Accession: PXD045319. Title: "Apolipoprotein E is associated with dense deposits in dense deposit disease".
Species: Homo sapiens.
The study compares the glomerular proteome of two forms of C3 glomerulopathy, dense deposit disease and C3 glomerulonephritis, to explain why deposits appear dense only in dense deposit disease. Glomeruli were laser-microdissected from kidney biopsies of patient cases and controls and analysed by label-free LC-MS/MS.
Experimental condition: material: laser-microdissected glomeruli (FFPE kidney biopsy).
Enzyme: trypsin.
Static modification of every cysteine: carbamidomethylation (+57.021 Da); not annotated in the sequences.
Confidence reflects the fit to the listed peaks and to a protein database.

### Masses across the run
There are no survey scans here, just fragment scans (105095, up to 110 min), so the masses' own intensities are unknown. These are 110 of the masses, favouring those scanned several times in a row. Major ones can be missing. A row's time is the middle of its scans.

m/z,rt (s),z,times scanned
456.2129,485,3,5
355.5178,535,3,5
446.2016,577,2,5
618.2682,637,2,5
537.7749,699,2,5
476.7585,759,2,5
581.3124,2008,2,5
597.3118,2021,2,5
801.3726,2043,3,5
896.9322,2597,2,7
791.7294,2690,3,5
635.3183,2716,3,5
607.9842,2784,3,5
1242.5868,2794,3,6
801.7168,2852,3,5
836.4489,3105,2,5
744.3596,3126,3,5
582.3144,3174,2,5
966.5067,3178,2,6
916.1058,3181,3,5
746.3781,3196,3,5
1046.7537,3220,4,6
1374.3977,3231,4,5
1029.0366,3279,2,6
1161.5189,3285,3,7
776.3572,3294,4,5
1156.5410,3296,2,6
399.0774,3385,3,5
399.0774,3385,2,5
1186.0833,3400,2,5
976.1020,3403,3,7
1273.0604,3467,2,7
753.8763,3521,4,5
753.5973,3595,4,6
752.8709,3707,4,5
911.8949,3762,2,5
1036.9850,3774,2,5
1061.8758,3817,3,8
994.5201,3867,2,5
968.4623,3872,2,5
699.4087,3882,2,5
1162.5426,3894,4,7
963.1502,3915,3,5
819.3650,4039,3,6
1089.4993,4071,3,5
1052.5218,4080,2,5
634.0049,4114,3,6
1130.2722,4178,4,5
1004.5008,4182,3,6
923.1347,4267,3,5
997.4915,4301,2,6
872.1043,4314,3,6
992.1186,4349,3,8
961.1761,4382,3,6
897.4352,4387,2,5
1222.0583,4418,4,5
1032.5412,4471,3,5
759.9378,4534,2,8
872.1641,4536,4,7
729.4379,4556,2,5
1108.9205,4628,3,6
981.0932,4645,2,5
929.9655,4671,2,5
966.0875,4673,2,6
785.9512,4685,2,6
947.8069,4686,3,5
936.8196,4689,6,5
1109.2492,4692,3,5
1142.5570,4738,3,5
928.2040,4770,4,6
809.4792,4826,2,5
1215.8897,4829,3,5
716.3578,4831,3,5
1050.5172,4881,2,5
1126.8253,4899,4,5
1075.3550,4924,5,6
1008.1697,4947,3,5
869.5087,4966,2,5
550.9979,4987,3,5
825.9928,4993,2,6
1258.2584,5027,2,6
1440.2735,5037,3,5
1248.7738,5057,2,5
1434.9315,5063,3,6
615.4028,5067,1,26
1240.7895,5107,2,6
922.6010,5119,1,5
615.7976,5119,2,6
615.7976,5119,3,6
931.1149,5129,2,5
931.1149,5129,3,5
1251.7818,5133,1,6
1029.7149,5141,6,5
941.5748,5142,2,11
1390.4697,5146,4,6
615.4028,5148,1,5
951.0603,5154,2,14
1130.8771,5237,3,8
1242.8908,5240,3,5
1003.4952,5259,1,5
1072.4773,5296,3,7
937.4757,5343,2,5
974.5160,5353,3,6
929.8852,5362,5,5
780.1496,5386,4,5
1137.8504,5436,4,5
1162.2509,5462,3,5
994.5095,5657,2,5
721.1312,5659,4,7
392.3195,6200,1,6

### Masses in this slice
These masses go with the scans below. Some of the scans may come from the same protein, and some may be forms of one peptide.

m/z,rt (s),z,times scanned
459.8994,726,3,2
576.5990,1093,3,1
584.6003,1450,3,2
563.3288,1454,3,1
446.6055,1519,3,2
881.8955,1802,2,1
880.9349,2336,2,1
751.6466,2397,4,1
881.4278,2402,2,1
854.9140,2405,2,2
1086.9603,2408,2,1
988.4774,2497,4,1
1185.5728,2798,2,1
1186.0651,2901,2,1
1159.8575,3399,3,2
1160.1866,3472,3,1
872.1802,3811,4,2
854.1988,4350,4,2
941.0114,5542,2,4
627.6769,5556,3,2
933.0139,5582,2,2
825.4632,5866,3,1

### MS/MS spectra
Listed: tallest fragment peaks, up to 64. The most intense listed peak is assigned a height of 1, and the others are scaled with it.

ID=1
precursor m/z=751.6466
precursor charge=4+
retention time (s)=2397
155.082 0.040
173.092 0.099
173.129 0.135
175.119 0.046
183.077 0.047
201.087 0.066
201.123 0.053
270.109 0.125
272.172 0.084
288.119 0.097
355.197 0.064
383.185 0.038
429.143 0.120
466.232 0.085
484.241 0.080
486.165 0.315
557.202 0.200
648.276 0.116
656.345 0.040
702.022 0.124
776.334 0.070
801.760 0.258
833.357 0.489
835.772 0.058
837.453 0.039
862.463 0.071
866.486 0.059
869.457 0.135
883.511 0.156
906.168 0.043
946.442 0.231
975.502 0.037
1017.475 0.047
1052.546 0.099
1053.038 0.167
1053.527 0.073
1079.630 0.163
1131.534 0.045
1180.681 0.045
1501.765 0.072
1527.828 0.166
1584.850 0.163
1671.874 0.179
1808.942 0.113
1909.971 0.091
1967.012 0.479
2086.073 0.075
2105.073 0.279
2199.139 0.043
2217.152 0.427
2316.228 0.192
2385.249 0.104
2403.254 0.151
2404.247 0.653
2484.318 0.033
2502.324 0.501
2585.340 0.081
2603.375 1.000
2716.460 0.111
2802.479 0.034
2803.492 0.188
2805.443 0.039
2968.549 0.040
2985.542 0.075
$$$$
Peaks accounted for: 175.119 -> y1, 883.511 -> y8, 1079.630 -> y10, 1180.681 -> y11, 1527.828 -> y14, 1584.850 -> y15, 1671.874 -> y16, 1808.942 -> y17, 1967.012 -> y19, 656.345 -> y19 3+, 1052.546 -> y20 2+, 702.022 -> y20 3+, 2217.152 -> y21, 2316.228 -> y22, 2403.254 -> y23, 801.760 -> y23 3+, 2502.324 -> y24, 2603.375 -> y25, 2716.460 -> y26, 2803.492 -> y27, 201.087 -> b2, 288.119 -> b3, 866.486 -> y8-NH3, 975.502 -> y19-NH3 2+, 2086.073 -> y20-H2O, 2199.139 -> y21-H2O, 2385.249 -> y23-H2O, 2484.318 -> y24-H2O, 2585.340 -> y25-H2O, 183.077 -> b2-H2O, 270.109 -> b3-H2O, 484.241 -> b5-H2O, 173.092 -> a2, 155.082 -> GP internal, 173.129 -> SI-CO internal, 201.123 -> SI internal
ID: EASITVSVLHGTHSGPSYTPVPGSTRPIR [near certain, 98%]

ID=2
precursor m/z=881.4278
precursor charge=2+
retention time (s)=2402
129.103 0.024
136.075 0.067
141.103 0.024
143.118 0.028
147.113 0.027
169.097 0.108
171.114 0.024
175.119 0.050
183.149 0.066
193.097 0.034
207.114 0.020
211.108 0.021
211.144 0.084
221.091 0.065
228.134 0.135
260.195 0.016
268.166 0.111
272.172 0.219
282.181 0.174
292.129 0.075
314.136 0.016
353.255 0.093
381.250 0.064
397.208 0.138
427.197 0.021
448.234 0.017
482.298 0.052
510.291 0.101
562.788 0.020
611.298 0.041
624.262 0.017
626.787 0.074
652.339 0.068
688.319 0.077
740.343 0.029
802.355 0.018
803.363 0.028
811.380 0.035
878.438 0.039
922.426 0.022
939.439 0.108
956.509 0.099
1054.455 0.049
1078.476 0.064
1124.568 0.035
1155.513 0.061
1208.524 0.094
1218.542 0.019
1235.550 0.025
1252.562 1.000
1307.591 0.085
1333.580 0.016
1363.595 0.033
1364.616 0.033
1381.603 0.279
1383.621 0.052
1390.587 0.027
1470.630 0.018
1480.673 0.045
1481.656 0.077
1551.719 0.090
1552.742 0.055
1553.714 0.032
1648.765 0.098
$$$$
Peaks accounted for: 175.119 -> y1, 448.234 -> y3, 611.298 -> y4, 740.343 -> y5, 811.380 -> y6, 939.439 -> y7, 1054.455 -> y8, 1155.513 -> y9, 1252.562 -> y10, 626.787 -> y10 2+, 1381.603 -> y11, 1480.673 -> y12, 1551.719 -> y13, 1648.765 -> y14, 211.144 -> b2, 282.181 -> b3, 381.250 -> b4, 510.291 -> b5, 1235.550 -> y10-NH3, 1363.595 -> y11-H2O, 183.149 -> a2, 353.255 -> a4, 482.298 -> a5, 141.103 -> PA-CO internal, 143.118 -> AV-CO internal, 169.097 -> PA internal, 171.114 -> AV internal, 268.166 -> PAV internal, 314.136 -> PTD internal, 397.208 -> PAVE internal, 136.075 -> imm. Y
ID: LPAVEPTDQAQ(deam)YLCR [near certain, 99%]

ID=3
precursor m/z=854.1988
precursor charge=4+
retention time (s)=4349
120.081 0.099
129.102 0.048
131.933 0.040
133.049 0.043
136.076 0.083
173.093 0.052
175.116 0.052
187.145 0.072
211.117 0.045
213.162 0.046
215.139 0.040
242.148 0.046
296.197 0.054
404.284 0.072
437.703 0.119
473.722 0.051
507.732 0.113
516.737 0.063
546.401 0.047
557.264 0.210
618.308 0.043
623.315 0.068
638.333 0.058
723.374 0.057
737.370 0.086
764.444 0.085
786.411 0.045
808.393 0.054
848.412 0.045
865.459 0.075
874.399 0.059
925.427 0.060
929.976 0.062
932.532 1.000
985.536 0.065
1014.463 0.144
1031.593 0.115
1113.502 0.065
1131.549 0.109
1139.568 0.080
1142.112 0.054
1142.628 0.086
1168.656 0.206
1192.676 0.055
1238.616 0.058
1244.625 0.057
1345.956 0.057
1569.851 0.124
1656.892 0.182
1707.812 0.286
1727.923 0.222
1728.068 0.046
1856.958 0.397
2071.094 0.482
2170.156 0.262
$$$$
Peaks accounted for: 175.116 -> y1, 764.444 -> y8, 932.532 -> y10, 1031.593 -> y11, 1168.656 -> y12, 1569.851 -> y17, 1656.892 -> y18, 1727.923 -> y19, 1856.958 -> y20, 985.536 -> y21 2+, 2071.094 -> y22, 2170.156 -> y23, 1142.112 -> y24 2+, 874.399 -> b9, 1131.549 -> b12, 1244.625 -> b13, 1014.463 -> b11-H2O, 187.145 -> TI-CO internal, 213.162 -> VL internal, 215.139 -> TI internal
ID: VM(ox)GSSGPLEASVLVTIEASGSSAVHVPAPGGAPPIR [very likely, 90%]

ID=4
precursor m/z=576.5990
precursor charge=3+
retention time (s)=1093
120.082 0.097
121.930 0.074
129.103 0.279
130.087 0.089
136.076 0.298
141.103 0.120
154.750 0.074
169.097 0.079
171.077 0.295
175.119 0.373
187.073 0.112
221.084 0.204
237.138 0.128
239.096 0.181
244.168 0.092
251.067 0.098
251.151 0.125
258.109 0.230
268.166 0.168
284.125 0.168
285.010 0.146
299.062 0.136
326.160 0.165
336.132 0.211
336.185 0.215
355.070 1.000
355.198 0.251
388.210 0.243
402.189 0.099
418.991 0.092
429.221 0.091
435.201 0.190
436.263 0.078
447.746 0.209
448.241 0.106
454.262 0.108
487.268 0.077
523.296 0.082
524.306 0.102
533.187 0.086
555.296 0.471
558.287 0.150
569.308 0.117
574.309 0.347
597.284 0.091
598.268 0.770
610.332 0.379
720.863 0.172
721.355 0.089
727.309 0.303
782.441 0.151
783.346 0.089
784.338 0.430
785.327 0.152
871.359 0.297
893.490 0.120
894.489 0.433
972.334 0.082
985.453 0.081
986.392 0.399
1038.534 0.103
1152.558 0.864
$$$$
Peaks accounted for: -
ID: unidentified

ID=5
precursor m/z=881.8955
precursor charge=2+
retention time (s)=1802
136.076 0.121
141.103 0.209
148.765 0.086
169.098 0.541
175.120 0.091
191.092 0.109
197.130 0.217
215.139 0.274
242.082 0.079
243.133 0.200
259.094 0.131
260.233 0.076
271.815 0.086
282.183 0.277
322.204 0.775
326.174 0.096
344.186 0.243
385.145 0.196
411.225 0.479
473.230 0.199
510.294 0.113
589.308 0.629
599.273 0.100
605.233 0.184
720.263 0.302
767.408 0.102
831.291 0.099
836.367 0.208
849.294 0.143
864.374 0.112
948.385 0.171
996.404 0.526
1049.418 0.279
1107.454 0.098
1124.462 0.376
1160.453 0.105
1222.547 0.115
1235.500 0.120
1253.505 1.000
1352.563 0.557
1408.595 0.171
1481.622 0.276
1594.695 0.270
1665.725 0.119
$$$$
Peaks accounted for: 175.120 -> y1, 589.308 -> y5, 836.367 -> y7, 996.404 -> y8, 1124.462 -> y9, 1253.505 -> y10, 1352.563 -> y11, 1481.622 -> y12, 1594.695 -> y13, 1665.725 -> y14, 169.098 -> b2, 282.183 -> b3, 411.225 -> b4, 510.294 -> b5, 767.408 -> b7, 1107.454 -> y9-NH3, 1235.500 -> y10-H2O, 1408.595 -> b13-NH3, 141.103 -> a2, 215.139 -> LE-CO internal, 243.133 -> LE internal, 136.076 -> imm. Y
ID: PALEVEQCSCPPGYR [near certain, 99%]

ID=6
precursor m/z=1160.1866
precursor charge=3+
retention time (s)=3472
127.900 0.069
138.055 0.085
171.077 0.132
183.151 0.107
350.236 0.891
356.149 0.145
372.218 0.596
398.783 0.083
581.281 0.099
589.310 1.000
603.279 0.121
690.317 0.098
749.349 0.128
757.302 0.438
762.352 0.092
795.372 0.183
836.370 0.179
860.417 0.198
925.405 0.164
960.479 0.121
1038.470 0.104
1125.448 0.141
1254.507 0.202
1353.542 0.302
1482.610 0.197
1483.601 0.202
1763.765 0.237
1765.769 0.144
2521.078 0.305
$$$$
Peaks accounted for: 589.310 -> y5, 749.349 -> y6, 836.370 -> y7, 1125.448 -> y9, 1254.507 -> y10, 1353.542 -> y11, 1482.610 -> y12, 1763.765 -> y15, 690.317 -> b7, 860.417 -> b9, 356.149 -> PEE internal, 1483.601 -> y12 isotope
ID: VSGISMDVAVPEETGQDPALEVEQ(deam)CSCPPGYR [very likely, 90%]

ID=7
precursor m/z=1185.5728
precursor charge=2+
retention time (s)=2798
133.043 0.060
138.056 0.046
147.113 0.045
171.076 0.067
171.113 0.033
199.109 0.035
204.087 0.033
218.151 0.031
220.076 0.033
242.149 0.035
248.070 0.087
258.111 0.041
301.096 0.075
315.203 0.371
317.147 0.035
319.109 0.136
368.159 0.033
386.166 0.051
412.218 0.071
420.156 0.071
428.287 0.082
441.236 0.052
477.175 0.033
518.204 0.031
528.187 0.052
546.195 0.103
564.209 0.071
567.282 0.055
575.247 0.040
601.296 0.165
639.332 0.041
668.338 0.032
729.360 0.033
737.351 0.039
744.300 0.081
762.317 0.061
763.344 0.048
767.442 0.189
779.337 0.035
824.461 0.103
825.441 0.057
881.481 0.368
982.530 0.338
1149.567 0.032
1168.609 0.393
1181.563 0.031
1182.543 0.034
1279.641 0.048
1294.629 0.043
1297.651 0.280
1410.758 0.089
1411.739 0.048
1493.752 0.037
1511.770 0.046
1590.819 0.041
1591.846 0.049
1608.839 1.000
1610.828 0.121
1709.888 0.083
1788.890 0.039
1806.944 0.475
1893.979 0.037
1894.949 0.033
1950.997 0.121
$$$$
Peaks accounted for: 147.113 -> y1, 218.151 -> y2, 315.203 -> y3, 428.287 -> y4, 767.442 -> y8, 824.461 -> y9, 881.481 -> y10, 982.530 -> y11, 1168.609 -> y12, 1297.651 -> y13, 1410.758 -> y14, 1511.770 -> y15, 1608.839 -> y16, 1709.888 -> y17, 1806.944 -> y18, 1893.979 -> y19, 1950.997 -> y20, 248.070 -> b2, 319.109 -> b3, 420.156 -> b4, 477.175 -> b5, 564.209 -> b6, 762.317 -> b8, 1279.641 -> y13-H2O, 1493.752 -> y15-H2O, 1590.819 -> y16-H2O, 301.096 -> b3-H2O, 546.195 -> b6-H2O, 744.300 -> b8-H2O, 133.043 -> a1, 220.076 -> a2, 171.113 -> PT-CO internal, 199.109 -> PT internal, 242.149 -> QL internal, 317.147 -> SATG internal, 441.236 -> PTLE internal, 639.332 -> PTPTLE internal
ID: CSATGSPTPTLEWTGGPGGQLPAK [near certain, 99%]

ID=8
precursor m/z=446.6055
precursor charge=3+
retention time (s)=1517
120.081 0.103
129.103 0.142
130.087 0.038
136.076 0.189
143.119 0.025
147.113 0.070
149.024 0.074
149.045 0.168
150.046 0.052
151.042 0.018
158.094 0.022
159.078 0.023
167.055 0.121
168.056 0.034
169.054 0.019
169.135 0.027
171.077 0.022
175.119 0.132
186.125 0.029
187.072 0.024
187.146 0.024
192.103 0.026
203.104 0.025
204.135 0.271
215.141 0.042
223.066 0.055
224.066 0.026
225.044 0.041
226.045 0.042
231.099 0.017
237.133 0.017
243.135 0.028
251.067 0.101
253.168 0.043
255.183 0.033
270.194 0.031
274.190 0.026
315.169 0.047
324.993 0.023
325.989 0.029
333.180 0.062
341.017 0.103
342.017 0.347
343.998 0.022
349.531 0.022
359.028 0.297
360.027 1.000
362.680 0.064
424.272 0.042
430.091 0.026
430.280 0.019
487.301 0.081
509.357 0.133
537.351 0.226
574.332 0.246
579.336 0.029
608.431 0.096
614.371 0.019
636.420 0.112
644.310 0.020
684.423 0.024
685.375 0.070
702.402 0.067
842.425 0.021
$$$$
Peaks accounted for: 175.119 -> y1, 274.190 -> y2, 430.280 -> y4, 487.301 -> y5, 574.332 -> y6, 702.402 -> y7, 270.194 -> b2, 424.272 -> b4, 537.351 -> b5, 636.420 -> b6, 158.094 -> y1-NH3, 685.375 -> y7-NH3, 253.168 -> b2-NH3, 509.357 -> a5, 608.431 -> a6, 315.169 -> VQS internal
ID: LRPGIVQSGGVVR [near certain, 99%]

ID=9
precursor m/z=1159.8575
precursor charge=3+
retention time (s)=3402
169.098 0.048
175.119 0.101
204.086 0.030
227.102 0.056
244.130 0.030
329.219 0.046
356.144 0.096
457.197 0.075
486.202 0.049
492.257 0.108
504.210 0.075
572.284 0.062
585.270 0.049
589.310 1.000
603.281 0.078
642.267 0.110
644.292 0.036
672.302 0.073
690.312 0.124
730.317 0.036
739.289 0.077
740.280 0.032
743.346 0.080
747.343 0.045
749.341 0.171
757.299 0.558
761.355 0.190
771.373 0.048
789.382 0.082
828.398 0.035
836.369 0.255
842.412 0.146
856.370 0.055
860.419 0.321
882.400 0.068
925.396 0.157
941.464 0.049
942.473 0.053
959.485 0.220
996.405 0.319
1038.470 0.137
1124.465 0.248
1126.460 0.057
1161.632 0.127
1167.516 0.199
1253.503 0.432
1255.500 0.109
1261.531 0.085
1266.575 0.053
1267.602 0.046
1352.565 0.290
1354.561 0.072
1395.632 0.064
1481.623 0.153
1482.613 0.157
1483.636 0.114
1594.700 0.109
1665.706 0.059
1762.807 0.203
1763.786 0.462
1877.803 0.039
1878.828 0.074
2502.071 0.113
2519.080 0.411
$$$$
Compared with scan 6, the neutral mass is about 0.99 Da lighter. Recurring here: scan 6's b7, b9, y5, y6 and y7. Moved by the same mass: scan 6's y9 to 1124.465, y10 to 1253.503, y11 to 1352.565, y12 to 1481.623.
Peaks accounted for: 175.119 -> y1, 492.257 -> y4, 589.310 -> y5, 749.341 -> y6, 836.369 -> y7, 996.405 -> y8, 1124.465 -> y9, 1253.503 -> y10, 1352.565 -> y11, 1481.623 -> y12, 1594.700 -> y13, 1877.803 -> y16, 2519.080 -> y22, 244.130 -> b3, 690.312 -> b7, 789.382 -> b8, 860.419 -> b9, 959.485 -> b10, 572.284 -> y5-NH3, 2502.071 -> y22-NH3, 169.098 -> b2-H2O, 672.302 -> b7-H2O, 771.373 -> b8-H2O, 842.412 -> b9-H2O, 227.102 -> PE internal, 356.144 -> PEE internal, 457.197 -> PEET internal
ID: VSGISMDVAVPEETGQDPALEVEQCSCPPGYR [near certain, 99%]

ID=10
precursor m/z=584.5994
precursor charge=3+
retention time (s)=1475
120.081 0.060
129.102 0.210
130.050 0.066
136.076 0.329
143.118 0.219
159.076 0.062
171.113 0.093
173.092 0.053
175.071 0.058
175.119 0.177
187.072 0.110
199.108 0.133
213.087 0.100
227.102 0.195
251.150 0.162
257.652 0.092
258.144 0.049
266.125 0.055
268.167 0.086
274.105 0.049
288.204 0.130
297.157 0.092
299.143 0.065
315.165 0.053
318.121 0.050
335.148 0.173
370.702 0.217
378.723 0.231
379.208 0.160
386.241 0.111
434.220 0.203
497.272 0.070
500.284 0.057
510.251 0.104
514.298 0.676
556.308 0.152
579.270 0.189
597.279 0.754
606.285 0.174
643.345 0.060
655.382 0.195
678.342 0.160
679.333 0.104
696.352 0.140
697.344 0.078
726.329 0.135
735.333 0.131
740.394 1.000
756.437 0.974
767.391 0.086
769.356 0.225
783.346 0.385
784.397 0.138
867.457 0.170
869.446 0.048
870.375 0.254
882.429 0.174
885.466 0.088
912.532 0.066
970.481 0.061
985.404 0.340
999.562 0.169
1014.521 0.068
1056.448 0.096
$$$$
Peaks accounted for: 175.119 -> y1, 335.148 -> y2, 434.220 -> y3, 726.329 -> y5, 783.346 -> y6, 870.375 -> y7, 985.404 -> y8, 1056.448 -> y9, 251.150 -> b2, 379.208 -> b3, 510.251 -> b4, 597.279 -> b5, 299.143 -> b5 2+, 696.352 -> b6, 767.391 -> b7, 882.429 -> b8, 318.121 -> y2-NH3, 579.270 -> b5-H2O, 678.342 -> b6-H2O, 679.333 -> b6-NH3, 258.144 -> SVA internal, 274.105 -> ADS internal, 136.076 -> imm. Y
ID: LHQMSVADSGEYVCR [near certain, 99%]

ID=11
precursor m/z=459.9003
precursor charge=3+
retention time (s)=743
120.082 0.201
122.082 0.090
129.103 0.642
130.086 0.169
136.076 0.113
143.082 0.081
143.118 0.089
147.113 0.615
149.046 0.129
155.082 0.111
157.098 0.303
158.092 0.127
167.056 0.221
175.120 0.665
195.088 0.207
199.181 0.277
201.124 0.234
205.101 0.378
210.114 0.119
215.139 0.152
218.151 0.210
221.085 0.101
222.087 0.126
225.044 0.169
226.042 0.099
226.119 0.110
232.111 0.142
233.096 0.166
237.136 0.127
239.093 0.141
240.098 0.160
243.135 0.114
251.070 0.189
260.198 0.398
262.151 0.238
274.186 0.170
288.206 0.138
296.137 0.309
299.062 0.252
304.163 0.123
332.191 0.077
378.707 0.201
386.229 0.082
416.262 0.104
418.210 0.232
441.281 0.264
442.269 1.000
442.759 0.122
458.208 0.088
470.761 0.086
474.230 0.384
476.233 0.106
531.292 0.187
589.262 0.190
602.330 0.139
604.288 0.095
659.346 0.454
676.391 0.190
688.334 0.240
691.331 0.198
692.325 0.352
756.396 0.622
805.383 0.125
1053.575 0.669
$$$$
Peaks accounted for: 175.120 -> y1, 304.163 -> y2, 418.210 -> y3, 531.292 -> y4, 602.330 -> y5, 659.346 -> y6, 756.396 -> y7, 378.707 -> y7 2+, 195.088 -> b2, 296.137 -> b3, 158.092 -> y1-NH3, 476.233 -> b5-H2O, 604.288 -> b6-H2O, 226.119 -> PGA internal
ID: GHTPTQPGALNQ(deam)R [very likely, 95%]

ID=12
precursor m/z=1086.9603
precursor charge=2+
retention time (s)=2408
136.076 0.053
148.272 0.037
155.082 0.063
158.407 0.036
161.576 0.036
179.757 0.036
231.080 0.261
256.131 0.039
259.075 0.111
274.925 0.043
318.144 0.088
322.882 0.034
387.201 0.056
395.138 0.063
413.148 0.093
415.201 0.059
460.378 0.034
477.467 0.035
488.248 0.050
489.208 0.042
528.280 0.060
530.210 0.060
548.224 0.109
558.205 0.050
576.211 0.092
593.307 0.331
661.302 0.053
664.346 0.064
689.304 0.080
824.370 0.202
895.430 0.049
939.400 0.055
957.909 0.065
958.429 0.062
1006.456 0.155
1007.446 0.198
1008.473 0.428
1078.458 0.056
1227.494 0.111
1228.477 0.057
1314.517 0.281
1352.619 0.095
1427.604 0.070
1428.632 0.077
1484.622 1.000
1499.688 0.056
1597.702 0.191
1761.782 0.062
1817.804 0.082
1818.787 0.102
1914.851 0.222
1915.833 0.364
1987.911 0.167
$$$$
Peaks accounted for: -
ID: no peptide assigned

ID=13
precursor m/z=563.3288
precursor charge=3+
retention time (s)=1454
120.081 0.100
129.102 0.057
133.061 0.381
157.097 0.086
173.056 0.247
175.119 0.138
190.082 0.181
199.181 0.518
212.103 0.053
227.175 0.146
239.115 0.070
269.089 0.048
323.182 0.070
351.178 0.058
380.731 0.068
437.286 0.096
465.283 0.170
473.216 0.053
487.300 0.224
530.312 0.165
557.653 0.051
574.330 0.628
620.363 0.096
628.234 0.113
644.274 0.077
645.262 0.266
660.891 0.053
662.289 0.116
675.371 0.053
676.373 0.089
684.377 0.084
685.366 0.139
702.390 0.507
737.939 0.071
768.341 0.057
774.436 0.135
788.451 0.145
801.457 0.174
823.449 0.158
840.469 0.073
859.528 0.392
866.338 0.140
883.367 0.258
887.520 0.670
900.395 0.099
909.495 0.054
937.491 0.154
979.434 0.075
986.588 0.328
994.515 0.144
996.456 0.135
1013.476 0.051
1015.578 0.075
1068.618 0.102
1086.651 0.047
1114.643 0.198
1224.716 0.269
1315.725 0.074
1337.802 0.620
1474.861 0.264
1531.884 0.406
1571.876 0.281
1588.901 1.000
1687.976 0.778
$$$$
Relative to scan 8, the neutral mass is about 350.17 Da heavier. Shared peaks include scan 8's y1, y5, y6 and y7. Moved by the same mass: scan 8's b2 to 620.363 (b6 here), b4 to 774.436 (b8 here), b5 to 887.520 (b9 here), b6 to 986.588 (b10 here).
Peaks accounted for: 175.119 -> y1, 487.300 -> y5, 574.330 -> y6, 702.390 -> y7, 801.457 -> y8, 1068.618 -> y11, 1224.716 -> y12, 1337.802 -> y13, 1474.861 -> y14, 737.939 -> y14 2+, 1531.884 -> y15, 1588.901 -> y16, 157.097 -> b2, 351.178 -> b4, 620.363 -> b6, 774.436 -> b8, 887.520 -> b9, 986.588 -> b10, 1114.643 -> b11, 1315.725 -> b14, 684.377 -> y7-H2O, 685.366 -> y7-NH3, 660.891 -> y13-NH3 2+, 1571.876 -> y16-NH3, 129.102 -> a2, 323.182 -> a4, 859.528 -> a9, 1086.651 -> a11, 557.653 -> precursor-NH3 3+, 1687.976 -> precursor
ID: VGGHLRPGIVQSGGVVR [near certain, 99%]

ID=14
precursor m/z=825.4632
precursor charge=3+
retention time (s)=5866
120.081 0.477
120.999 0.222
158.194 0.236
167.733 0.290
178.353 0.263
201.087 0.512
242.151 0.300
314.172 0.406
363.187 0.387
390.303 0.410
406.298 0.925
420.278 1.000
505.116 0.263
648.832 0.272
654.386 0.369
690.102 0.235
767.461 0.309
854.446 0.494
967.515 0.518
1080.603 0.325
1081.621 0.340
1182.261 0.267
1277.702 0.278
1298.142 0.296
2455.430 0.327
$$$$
Peaks accounted for: 363.187 -> y3, 967.515 -> y8, 1080.603 -> y9, 854.446 -> y15 2+, 201.087 -> b2, 314.172 -> b3, 654.386 -> b6, 767.461 -> b7, 1277.702 -> b12-H2O
ID: AELLQVLQSLEAVLIQTVYN(deam)TK [likely, 75%]

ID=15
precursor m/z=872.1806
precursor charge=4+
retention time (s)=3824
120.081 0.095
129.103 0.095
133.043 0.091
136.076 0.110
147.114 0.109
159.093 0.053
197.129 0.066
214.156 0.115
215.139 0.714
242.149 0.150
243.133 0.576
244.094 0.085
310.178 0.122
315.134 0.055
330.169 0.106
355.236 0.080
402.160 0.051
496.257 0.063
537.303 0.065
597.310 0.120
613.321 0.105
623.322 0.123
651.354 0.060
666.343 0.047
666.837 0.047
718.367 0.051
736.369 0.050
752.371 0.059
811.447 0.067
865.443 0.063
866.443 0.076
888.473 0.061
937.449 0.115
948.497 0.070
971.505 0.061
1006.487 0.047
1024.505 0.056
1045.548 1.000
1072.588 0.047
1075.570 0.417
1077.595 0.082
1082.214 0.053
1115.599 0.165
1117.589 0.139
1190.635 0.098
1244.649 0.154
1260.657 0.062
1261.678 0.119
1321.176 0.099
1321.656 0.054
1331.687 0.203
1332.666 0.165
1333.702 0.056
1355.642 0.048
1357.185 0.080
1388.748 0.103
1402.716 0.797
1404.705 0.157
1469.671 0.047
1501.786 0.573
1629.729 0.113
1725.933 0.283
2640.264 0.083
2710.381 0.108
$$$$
Peaks accounted for: 147.114 -> y1, 310.178 -> y2, 496.257 -> y3, 597.310 -> y4, 811.447 -> y6, 948.497 -> y7, 1045.548 -> y8, 1244.649 -> y10, 1331.687 -> y11, 666.343 -> y11 2+, 1402.716 -> y12, 1501.786 -> y13, 2640.264 -> y23, 243.133 -> b2, 330.169 -> b3, 129.103 -> y1-H2O, 215.139 -> a2, 244.094 -> AN(deam)G internal, 133.043 -> imm. C(cam), 136.076 -> imm. Y, 159.093 -> imm. W
ID: IESSSASLAN(deam)GHTLDLNCLVASQAPHTITWYK [likely, 70%]; or IESSSASLANGHTLDLN(deam)CLVASQAPHTITWYK [long shot, 15%]
Localization is not certain.

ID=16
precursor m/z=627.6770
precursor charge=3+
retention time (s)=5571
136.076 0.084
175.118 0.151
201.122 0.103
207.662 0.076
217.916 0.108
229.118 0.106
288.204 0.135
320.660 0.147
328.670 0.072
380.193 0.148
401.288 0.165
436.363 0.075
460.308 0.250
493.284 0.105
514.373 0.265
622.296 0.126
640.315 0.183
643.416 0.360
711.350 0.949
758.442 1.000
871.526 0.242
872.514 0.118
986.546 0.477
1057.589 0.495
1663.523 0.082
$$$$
Peaks accounted for: 175.118 -> y1, 288.204 -> y2, 401.288 -> y3, 514.373 -> y4, 643.416 -> y5, 758.442 -> y6, 871.526 -> y7, 986.546 -> y8, 1057.589 -> y9, 380.193 -> b3, 640.315 -> b5, 320.660 -> b5 2+, 711.350 -> b6, 201.122 -> DL-CO internal, 229.118 -> DL internal
ID: EHLLM(ox)ALADLDELLIR [near certain, 99%]

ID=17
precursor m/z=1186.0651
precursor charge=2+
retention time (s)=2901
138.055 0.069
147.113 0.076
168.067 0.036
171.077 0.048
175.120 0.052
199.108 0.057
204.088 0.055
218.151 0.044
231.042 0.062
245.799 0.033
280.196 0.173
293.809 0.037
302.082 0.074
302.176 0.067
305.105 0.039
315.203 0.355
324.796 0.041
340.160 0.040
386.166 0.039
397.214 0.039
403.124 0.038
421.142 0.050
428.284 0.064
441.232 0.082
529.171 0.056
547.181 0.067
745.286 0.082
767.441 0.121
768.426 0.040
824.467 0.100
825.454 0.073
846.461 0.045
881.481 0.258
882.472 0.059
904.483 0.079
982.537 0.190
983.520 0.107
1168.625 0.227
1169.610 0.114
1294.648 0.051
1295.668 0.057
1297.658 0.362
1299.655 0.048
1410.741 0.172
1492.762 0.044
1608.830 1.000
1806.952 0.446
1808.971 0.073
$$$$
Peaks accounted for: -
ID: unknown

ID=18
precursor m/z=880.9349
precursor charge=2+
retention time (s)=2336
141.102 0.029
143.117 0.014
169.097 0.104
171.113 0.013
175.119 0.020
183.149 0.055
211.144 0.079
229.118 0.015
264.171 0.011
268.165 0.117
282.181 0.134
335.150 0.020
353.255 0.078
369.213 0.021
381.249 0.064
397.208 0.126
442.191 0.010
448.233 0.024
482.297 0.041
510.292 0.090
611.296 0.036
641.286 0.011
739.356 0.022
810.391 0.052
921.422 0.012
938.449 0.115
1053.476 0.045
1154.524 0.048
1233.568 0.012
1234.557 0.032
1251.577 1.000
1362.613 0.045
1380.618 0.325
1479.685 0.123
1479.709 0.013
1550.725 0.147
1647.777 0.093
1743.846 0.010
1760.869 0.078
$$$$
Against scan 2, the neutral mass is about 0.99 Da lighter. The peaks in common include that scan's b2, b3, b4, b5, y1, y3 and y4. Moved by the same mass: that scan's y5 to 739.356, y6 to 810.391, y7 to 938.449, y8 to 1053.476, y9 to 1154.524.
Peaks accounted for: 175.119 -> y1, 335.150 -> y2, 448.233 -> y3, 611.296 -> y4, 739.356 -> y5, 810.391 -> y6, 938.449 -> y7, 1053.476 -> y8, 1154.524 -> y9, 1251.577 -> y10, 1380.618 -> y11, 1479.685 -> y12, 1550.725 -> y13, 1647.777 -> y14, 211.144 -> b2, 282.181 -> b3, 381.249 -> b4, 510.292 -> b5, 921.422 -> y7-NH3, 1233.568 -> y10-H2O, 1234.557 -> y10-NH3, 1362.613 -> y11-H2O, 264.171 -> b3-H2O, 183.149 -> a2, 353.255 -> a4, 482.297 -> a5, 1760.869 -> precursor, 141.102 -> PA-CO internal, 143.117 -> AV-CO internal, 169.097 -> PA internal, 171.113 -> AV internal, 229.118 -> VE internal, 268.165 -> PAV internal, 397.208 -> PAVE internal, 442.191 -> PTDQ internal, 641.286 -> PTDQAQ internal
ID: LPAVEPTDQAQYLCR [near certain, 99%]

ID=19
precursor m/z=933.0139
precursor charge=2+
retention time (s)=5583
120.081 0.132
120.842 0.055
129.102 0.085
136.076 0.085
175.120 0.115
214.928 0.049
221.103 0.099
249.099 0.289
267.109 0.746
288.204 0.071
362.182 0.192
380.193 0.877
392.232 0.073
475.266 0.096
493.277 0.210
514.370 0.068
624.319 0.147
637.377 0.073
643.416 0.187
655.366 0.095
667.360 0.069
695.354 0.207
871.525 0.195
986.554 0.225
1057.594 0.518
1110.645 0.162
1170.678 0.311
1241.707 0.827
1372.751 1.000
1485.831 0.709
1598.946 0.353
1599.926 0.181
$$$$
Against scan 16, this peptide measures about 16.00 Da lighter. Recurring here: scan 16's b3, y1, y2, y4, y5, y7, y8 and y9. Moved by the same mass: that scan's b5 to 624.319, b6 to 695.354.
Peaks accounted for: 175.120 -> y1, 288.204 -> y2, 514.370 -> y4, 643.416 -> y5, 871.525 -> y7, 986.554 -> y8, 1057.594 -> y9, 1170.678 -> y10, 1241.707 -> y11, 1372.751 -> y12, 1485.831 -> y13, 267.109 -> b2, 380.193 -> b3, 493.277 -> b4, 624.319 -> b5, 695.354 -> b6, 249.099 -> b2-H2O, 362.182 -> b3-H2O, 475.266 -> b4-H2O, 667.360 -> a6
ID: EHLLMALADLDELLIR [near certain, 99%]

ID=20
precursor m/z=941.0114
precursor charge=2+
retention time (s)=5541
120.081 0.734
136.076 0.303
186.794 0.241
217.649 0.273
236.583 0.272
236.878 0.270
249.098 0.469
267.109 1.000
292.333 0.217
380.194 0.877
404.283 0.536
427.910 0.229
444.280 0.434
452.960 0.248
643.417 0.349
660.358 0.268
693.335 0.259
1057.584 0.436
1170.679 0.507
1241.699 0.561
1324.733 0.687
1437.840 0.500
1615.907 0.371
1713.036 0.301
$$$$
Same neutral mass as scan 16, at another charge. Recurring here: that scan's b3, y5 and y9.
Peaks accounted for: 643.417 -> y5, 1057.584 -> y9, 1170.679 -> y10, 1241.699 -> y11, 267.109 -> b2, 380.194 -> b3, 1437.840 -> y13-CH4SO, 249.098 -> b2-H2O, 693.335 -> b6-H2O
ID: EHLLM(ox)ALADLDELLIR [very likely, 90%]

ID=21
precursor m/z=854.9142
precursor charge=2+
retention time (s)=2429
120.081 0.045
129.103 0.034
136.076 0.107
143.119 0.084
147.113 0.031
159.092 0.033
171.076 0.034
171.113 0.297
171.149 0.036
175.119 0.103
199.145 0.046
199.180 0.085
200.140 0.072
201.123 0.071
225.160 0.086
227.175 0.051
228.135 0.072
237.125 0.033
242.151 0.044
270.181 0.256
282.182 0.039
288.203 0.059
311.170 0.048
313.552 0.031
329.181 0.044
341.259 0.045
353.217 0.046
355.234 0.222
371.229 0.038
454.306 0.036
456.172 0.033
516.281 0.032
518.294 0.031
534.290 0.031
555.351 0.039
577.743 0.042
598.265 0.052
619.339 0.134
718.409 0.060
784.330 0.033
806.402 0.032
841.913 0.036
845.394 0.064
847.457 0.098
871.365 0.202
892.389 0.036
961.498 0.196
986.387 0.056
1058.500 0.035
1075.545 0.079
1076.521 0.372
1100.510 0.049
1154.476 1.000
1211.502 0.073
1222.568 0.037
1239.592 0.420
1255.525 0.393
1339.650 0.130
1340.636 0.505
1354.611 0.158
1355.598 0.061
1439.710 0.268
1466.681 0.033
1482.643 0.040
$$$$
Peaks accounted for: -
ID: unknown

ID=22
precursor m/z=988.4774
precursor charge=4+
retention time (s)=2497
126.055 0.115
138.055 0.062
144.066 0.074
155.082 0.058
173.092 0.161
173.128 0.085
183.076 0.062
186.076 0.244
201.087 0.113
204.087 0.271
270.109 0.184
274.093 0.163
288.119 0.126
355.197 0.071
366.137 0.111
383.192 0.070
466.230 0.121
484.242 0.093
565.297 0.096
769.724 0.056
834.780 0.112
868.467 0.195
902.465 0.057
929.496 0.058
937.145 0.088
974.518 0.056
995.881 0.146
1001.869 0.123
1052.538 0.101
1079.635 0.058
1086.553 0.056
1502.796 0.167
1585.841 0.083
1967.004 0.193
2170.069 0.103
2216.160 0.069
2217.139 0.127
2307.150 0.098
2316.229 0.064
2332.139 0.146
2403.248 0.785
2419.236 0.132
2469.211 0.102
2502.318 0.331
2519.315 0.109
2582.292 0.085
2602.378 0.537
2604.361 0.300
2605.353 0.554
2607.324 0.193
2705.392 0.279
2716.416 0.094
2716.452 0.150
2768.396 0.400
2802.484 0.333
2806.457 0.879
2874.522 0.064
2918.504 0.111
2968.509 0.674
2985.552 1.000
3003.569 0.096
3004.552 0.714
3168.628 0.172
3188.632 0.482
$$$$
Peaks accounted for: 1079.635 -> y10, 1967.004 -> y19, 1052.538 -> y20 2+, 2217.139 -> y21, 2316.229 -> y22, 2403.248 -> y23, 2502.318 -> y24, 834.780 -> y24 3+, 868.467 -> y25 3+, 2716.452 -> y26, 2874.522 -> y28, 201.087 -> b2, 288.119 -> b3, 183.076 -> b2-H2O, 270.109 -> b3-H2O, 383.192 -> b4-H2O, 484.242 -> b5-H2O, 173.092 -> a2, 138.055 -> ox HexNAc fragment, 144.066 -> ox HexNAc fragment, 186.076 -> ox HexNAc-H2O, 204.087 -> ox HexNAc, 274.093 -> ox NeuAc-H2O, 366.137 -> ox HexHexNAc, 1001.869 -> Y0 3+, 3003.569 -> Y0
ID: EASITVSVLHGTHSGPSYTPVPGSTRPIR + O-linked sugar of composition HexNAc1Hex1NeuAc2 (+947.323 Da) (site open) [very likely, 90%]

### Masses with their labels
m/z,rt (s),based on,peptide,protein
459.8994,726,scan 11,GHTPTQPGALNQ(deam)R,HSPG2
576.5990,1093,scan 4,unassigned,-
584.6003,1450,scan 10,LHQMSVADSGEYVCR,HSPG2
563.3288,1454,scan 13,VGGHLRPGIVQSGGVVR,HSPG2
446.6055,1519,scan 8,LRPGIVQSGGVVR,HSPG2
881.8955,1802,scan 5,PALEVEQCSCPPGYR,HSPG2
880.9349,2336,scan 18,LPAVEPTDQAQYLCR,HSPG2
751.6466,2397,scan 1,EASITVSVLHGTHSGPSYTPVPGSTRPIR,HSPG2
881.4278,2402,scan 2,LPAVEPTDQAQ(deam)YLCR,HSPG2
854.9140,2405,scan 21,unassigned,-
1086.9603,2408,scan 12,unassigned,-
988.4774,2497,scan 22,"EASITVSVLHGTHSGPSYTPVPGSTRPIR plus O-linked sugar of composition HexNAc1Hex1NeuAc2 (+947.323 Da), site not determined",HSPG2
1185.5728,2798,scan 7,CSATGSPTPTLEWTGGPGGQLPAK,HSPG2
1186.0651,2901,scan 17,unassigned,-
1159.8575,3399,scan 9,VSGISMDVAVPEETGQDPALEVEQCSCPPGYR,HSPG2
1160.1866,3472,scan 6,VSGISMDVAVPEETGQDPALEVEQ(deam)CSCPPGYR,HSPG2
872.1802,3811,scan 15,IESSSASLAN(deam)GHTLDLNCLVASQAPHTITWYK (site uncertain),HSPG2
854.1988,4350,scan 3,VM(ox)GSSGPLEASVLVTIEASGSSAVHVPAPGGAPPIR,HSPG2
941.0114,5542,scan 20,EHLLM(ox)ALADLDELLIR,HSPG2
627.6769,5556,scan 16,EHLLM(ox)ALADLDELLIR,HSPG2
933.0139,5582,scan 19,EHLLMALADLDELLIR,HSPG2
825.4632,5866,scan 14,AELLQVLQSLEAVLIQTVYN(deam)TK (uncertain),"HSPG2, if the peptide is right"

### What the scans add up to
- Scans 1, 2, 3, 5, 6, 7, 8, 9, 10, 11, 13, 15, 16, 18, 19, 20 and 22: 12 peptides of Basement membrane-specific heparan sulfate proteoglycan core protein (HSPG2, P98160). These scans cover residues 648-660, 1102-1133, 1479-1494, 1887-1910, 1920-1934, 2127-2155, 2538-2569, 2683-2697, 2795-2830 and 3525-3541 of its 4391 residues. Scan 14 may belong here too.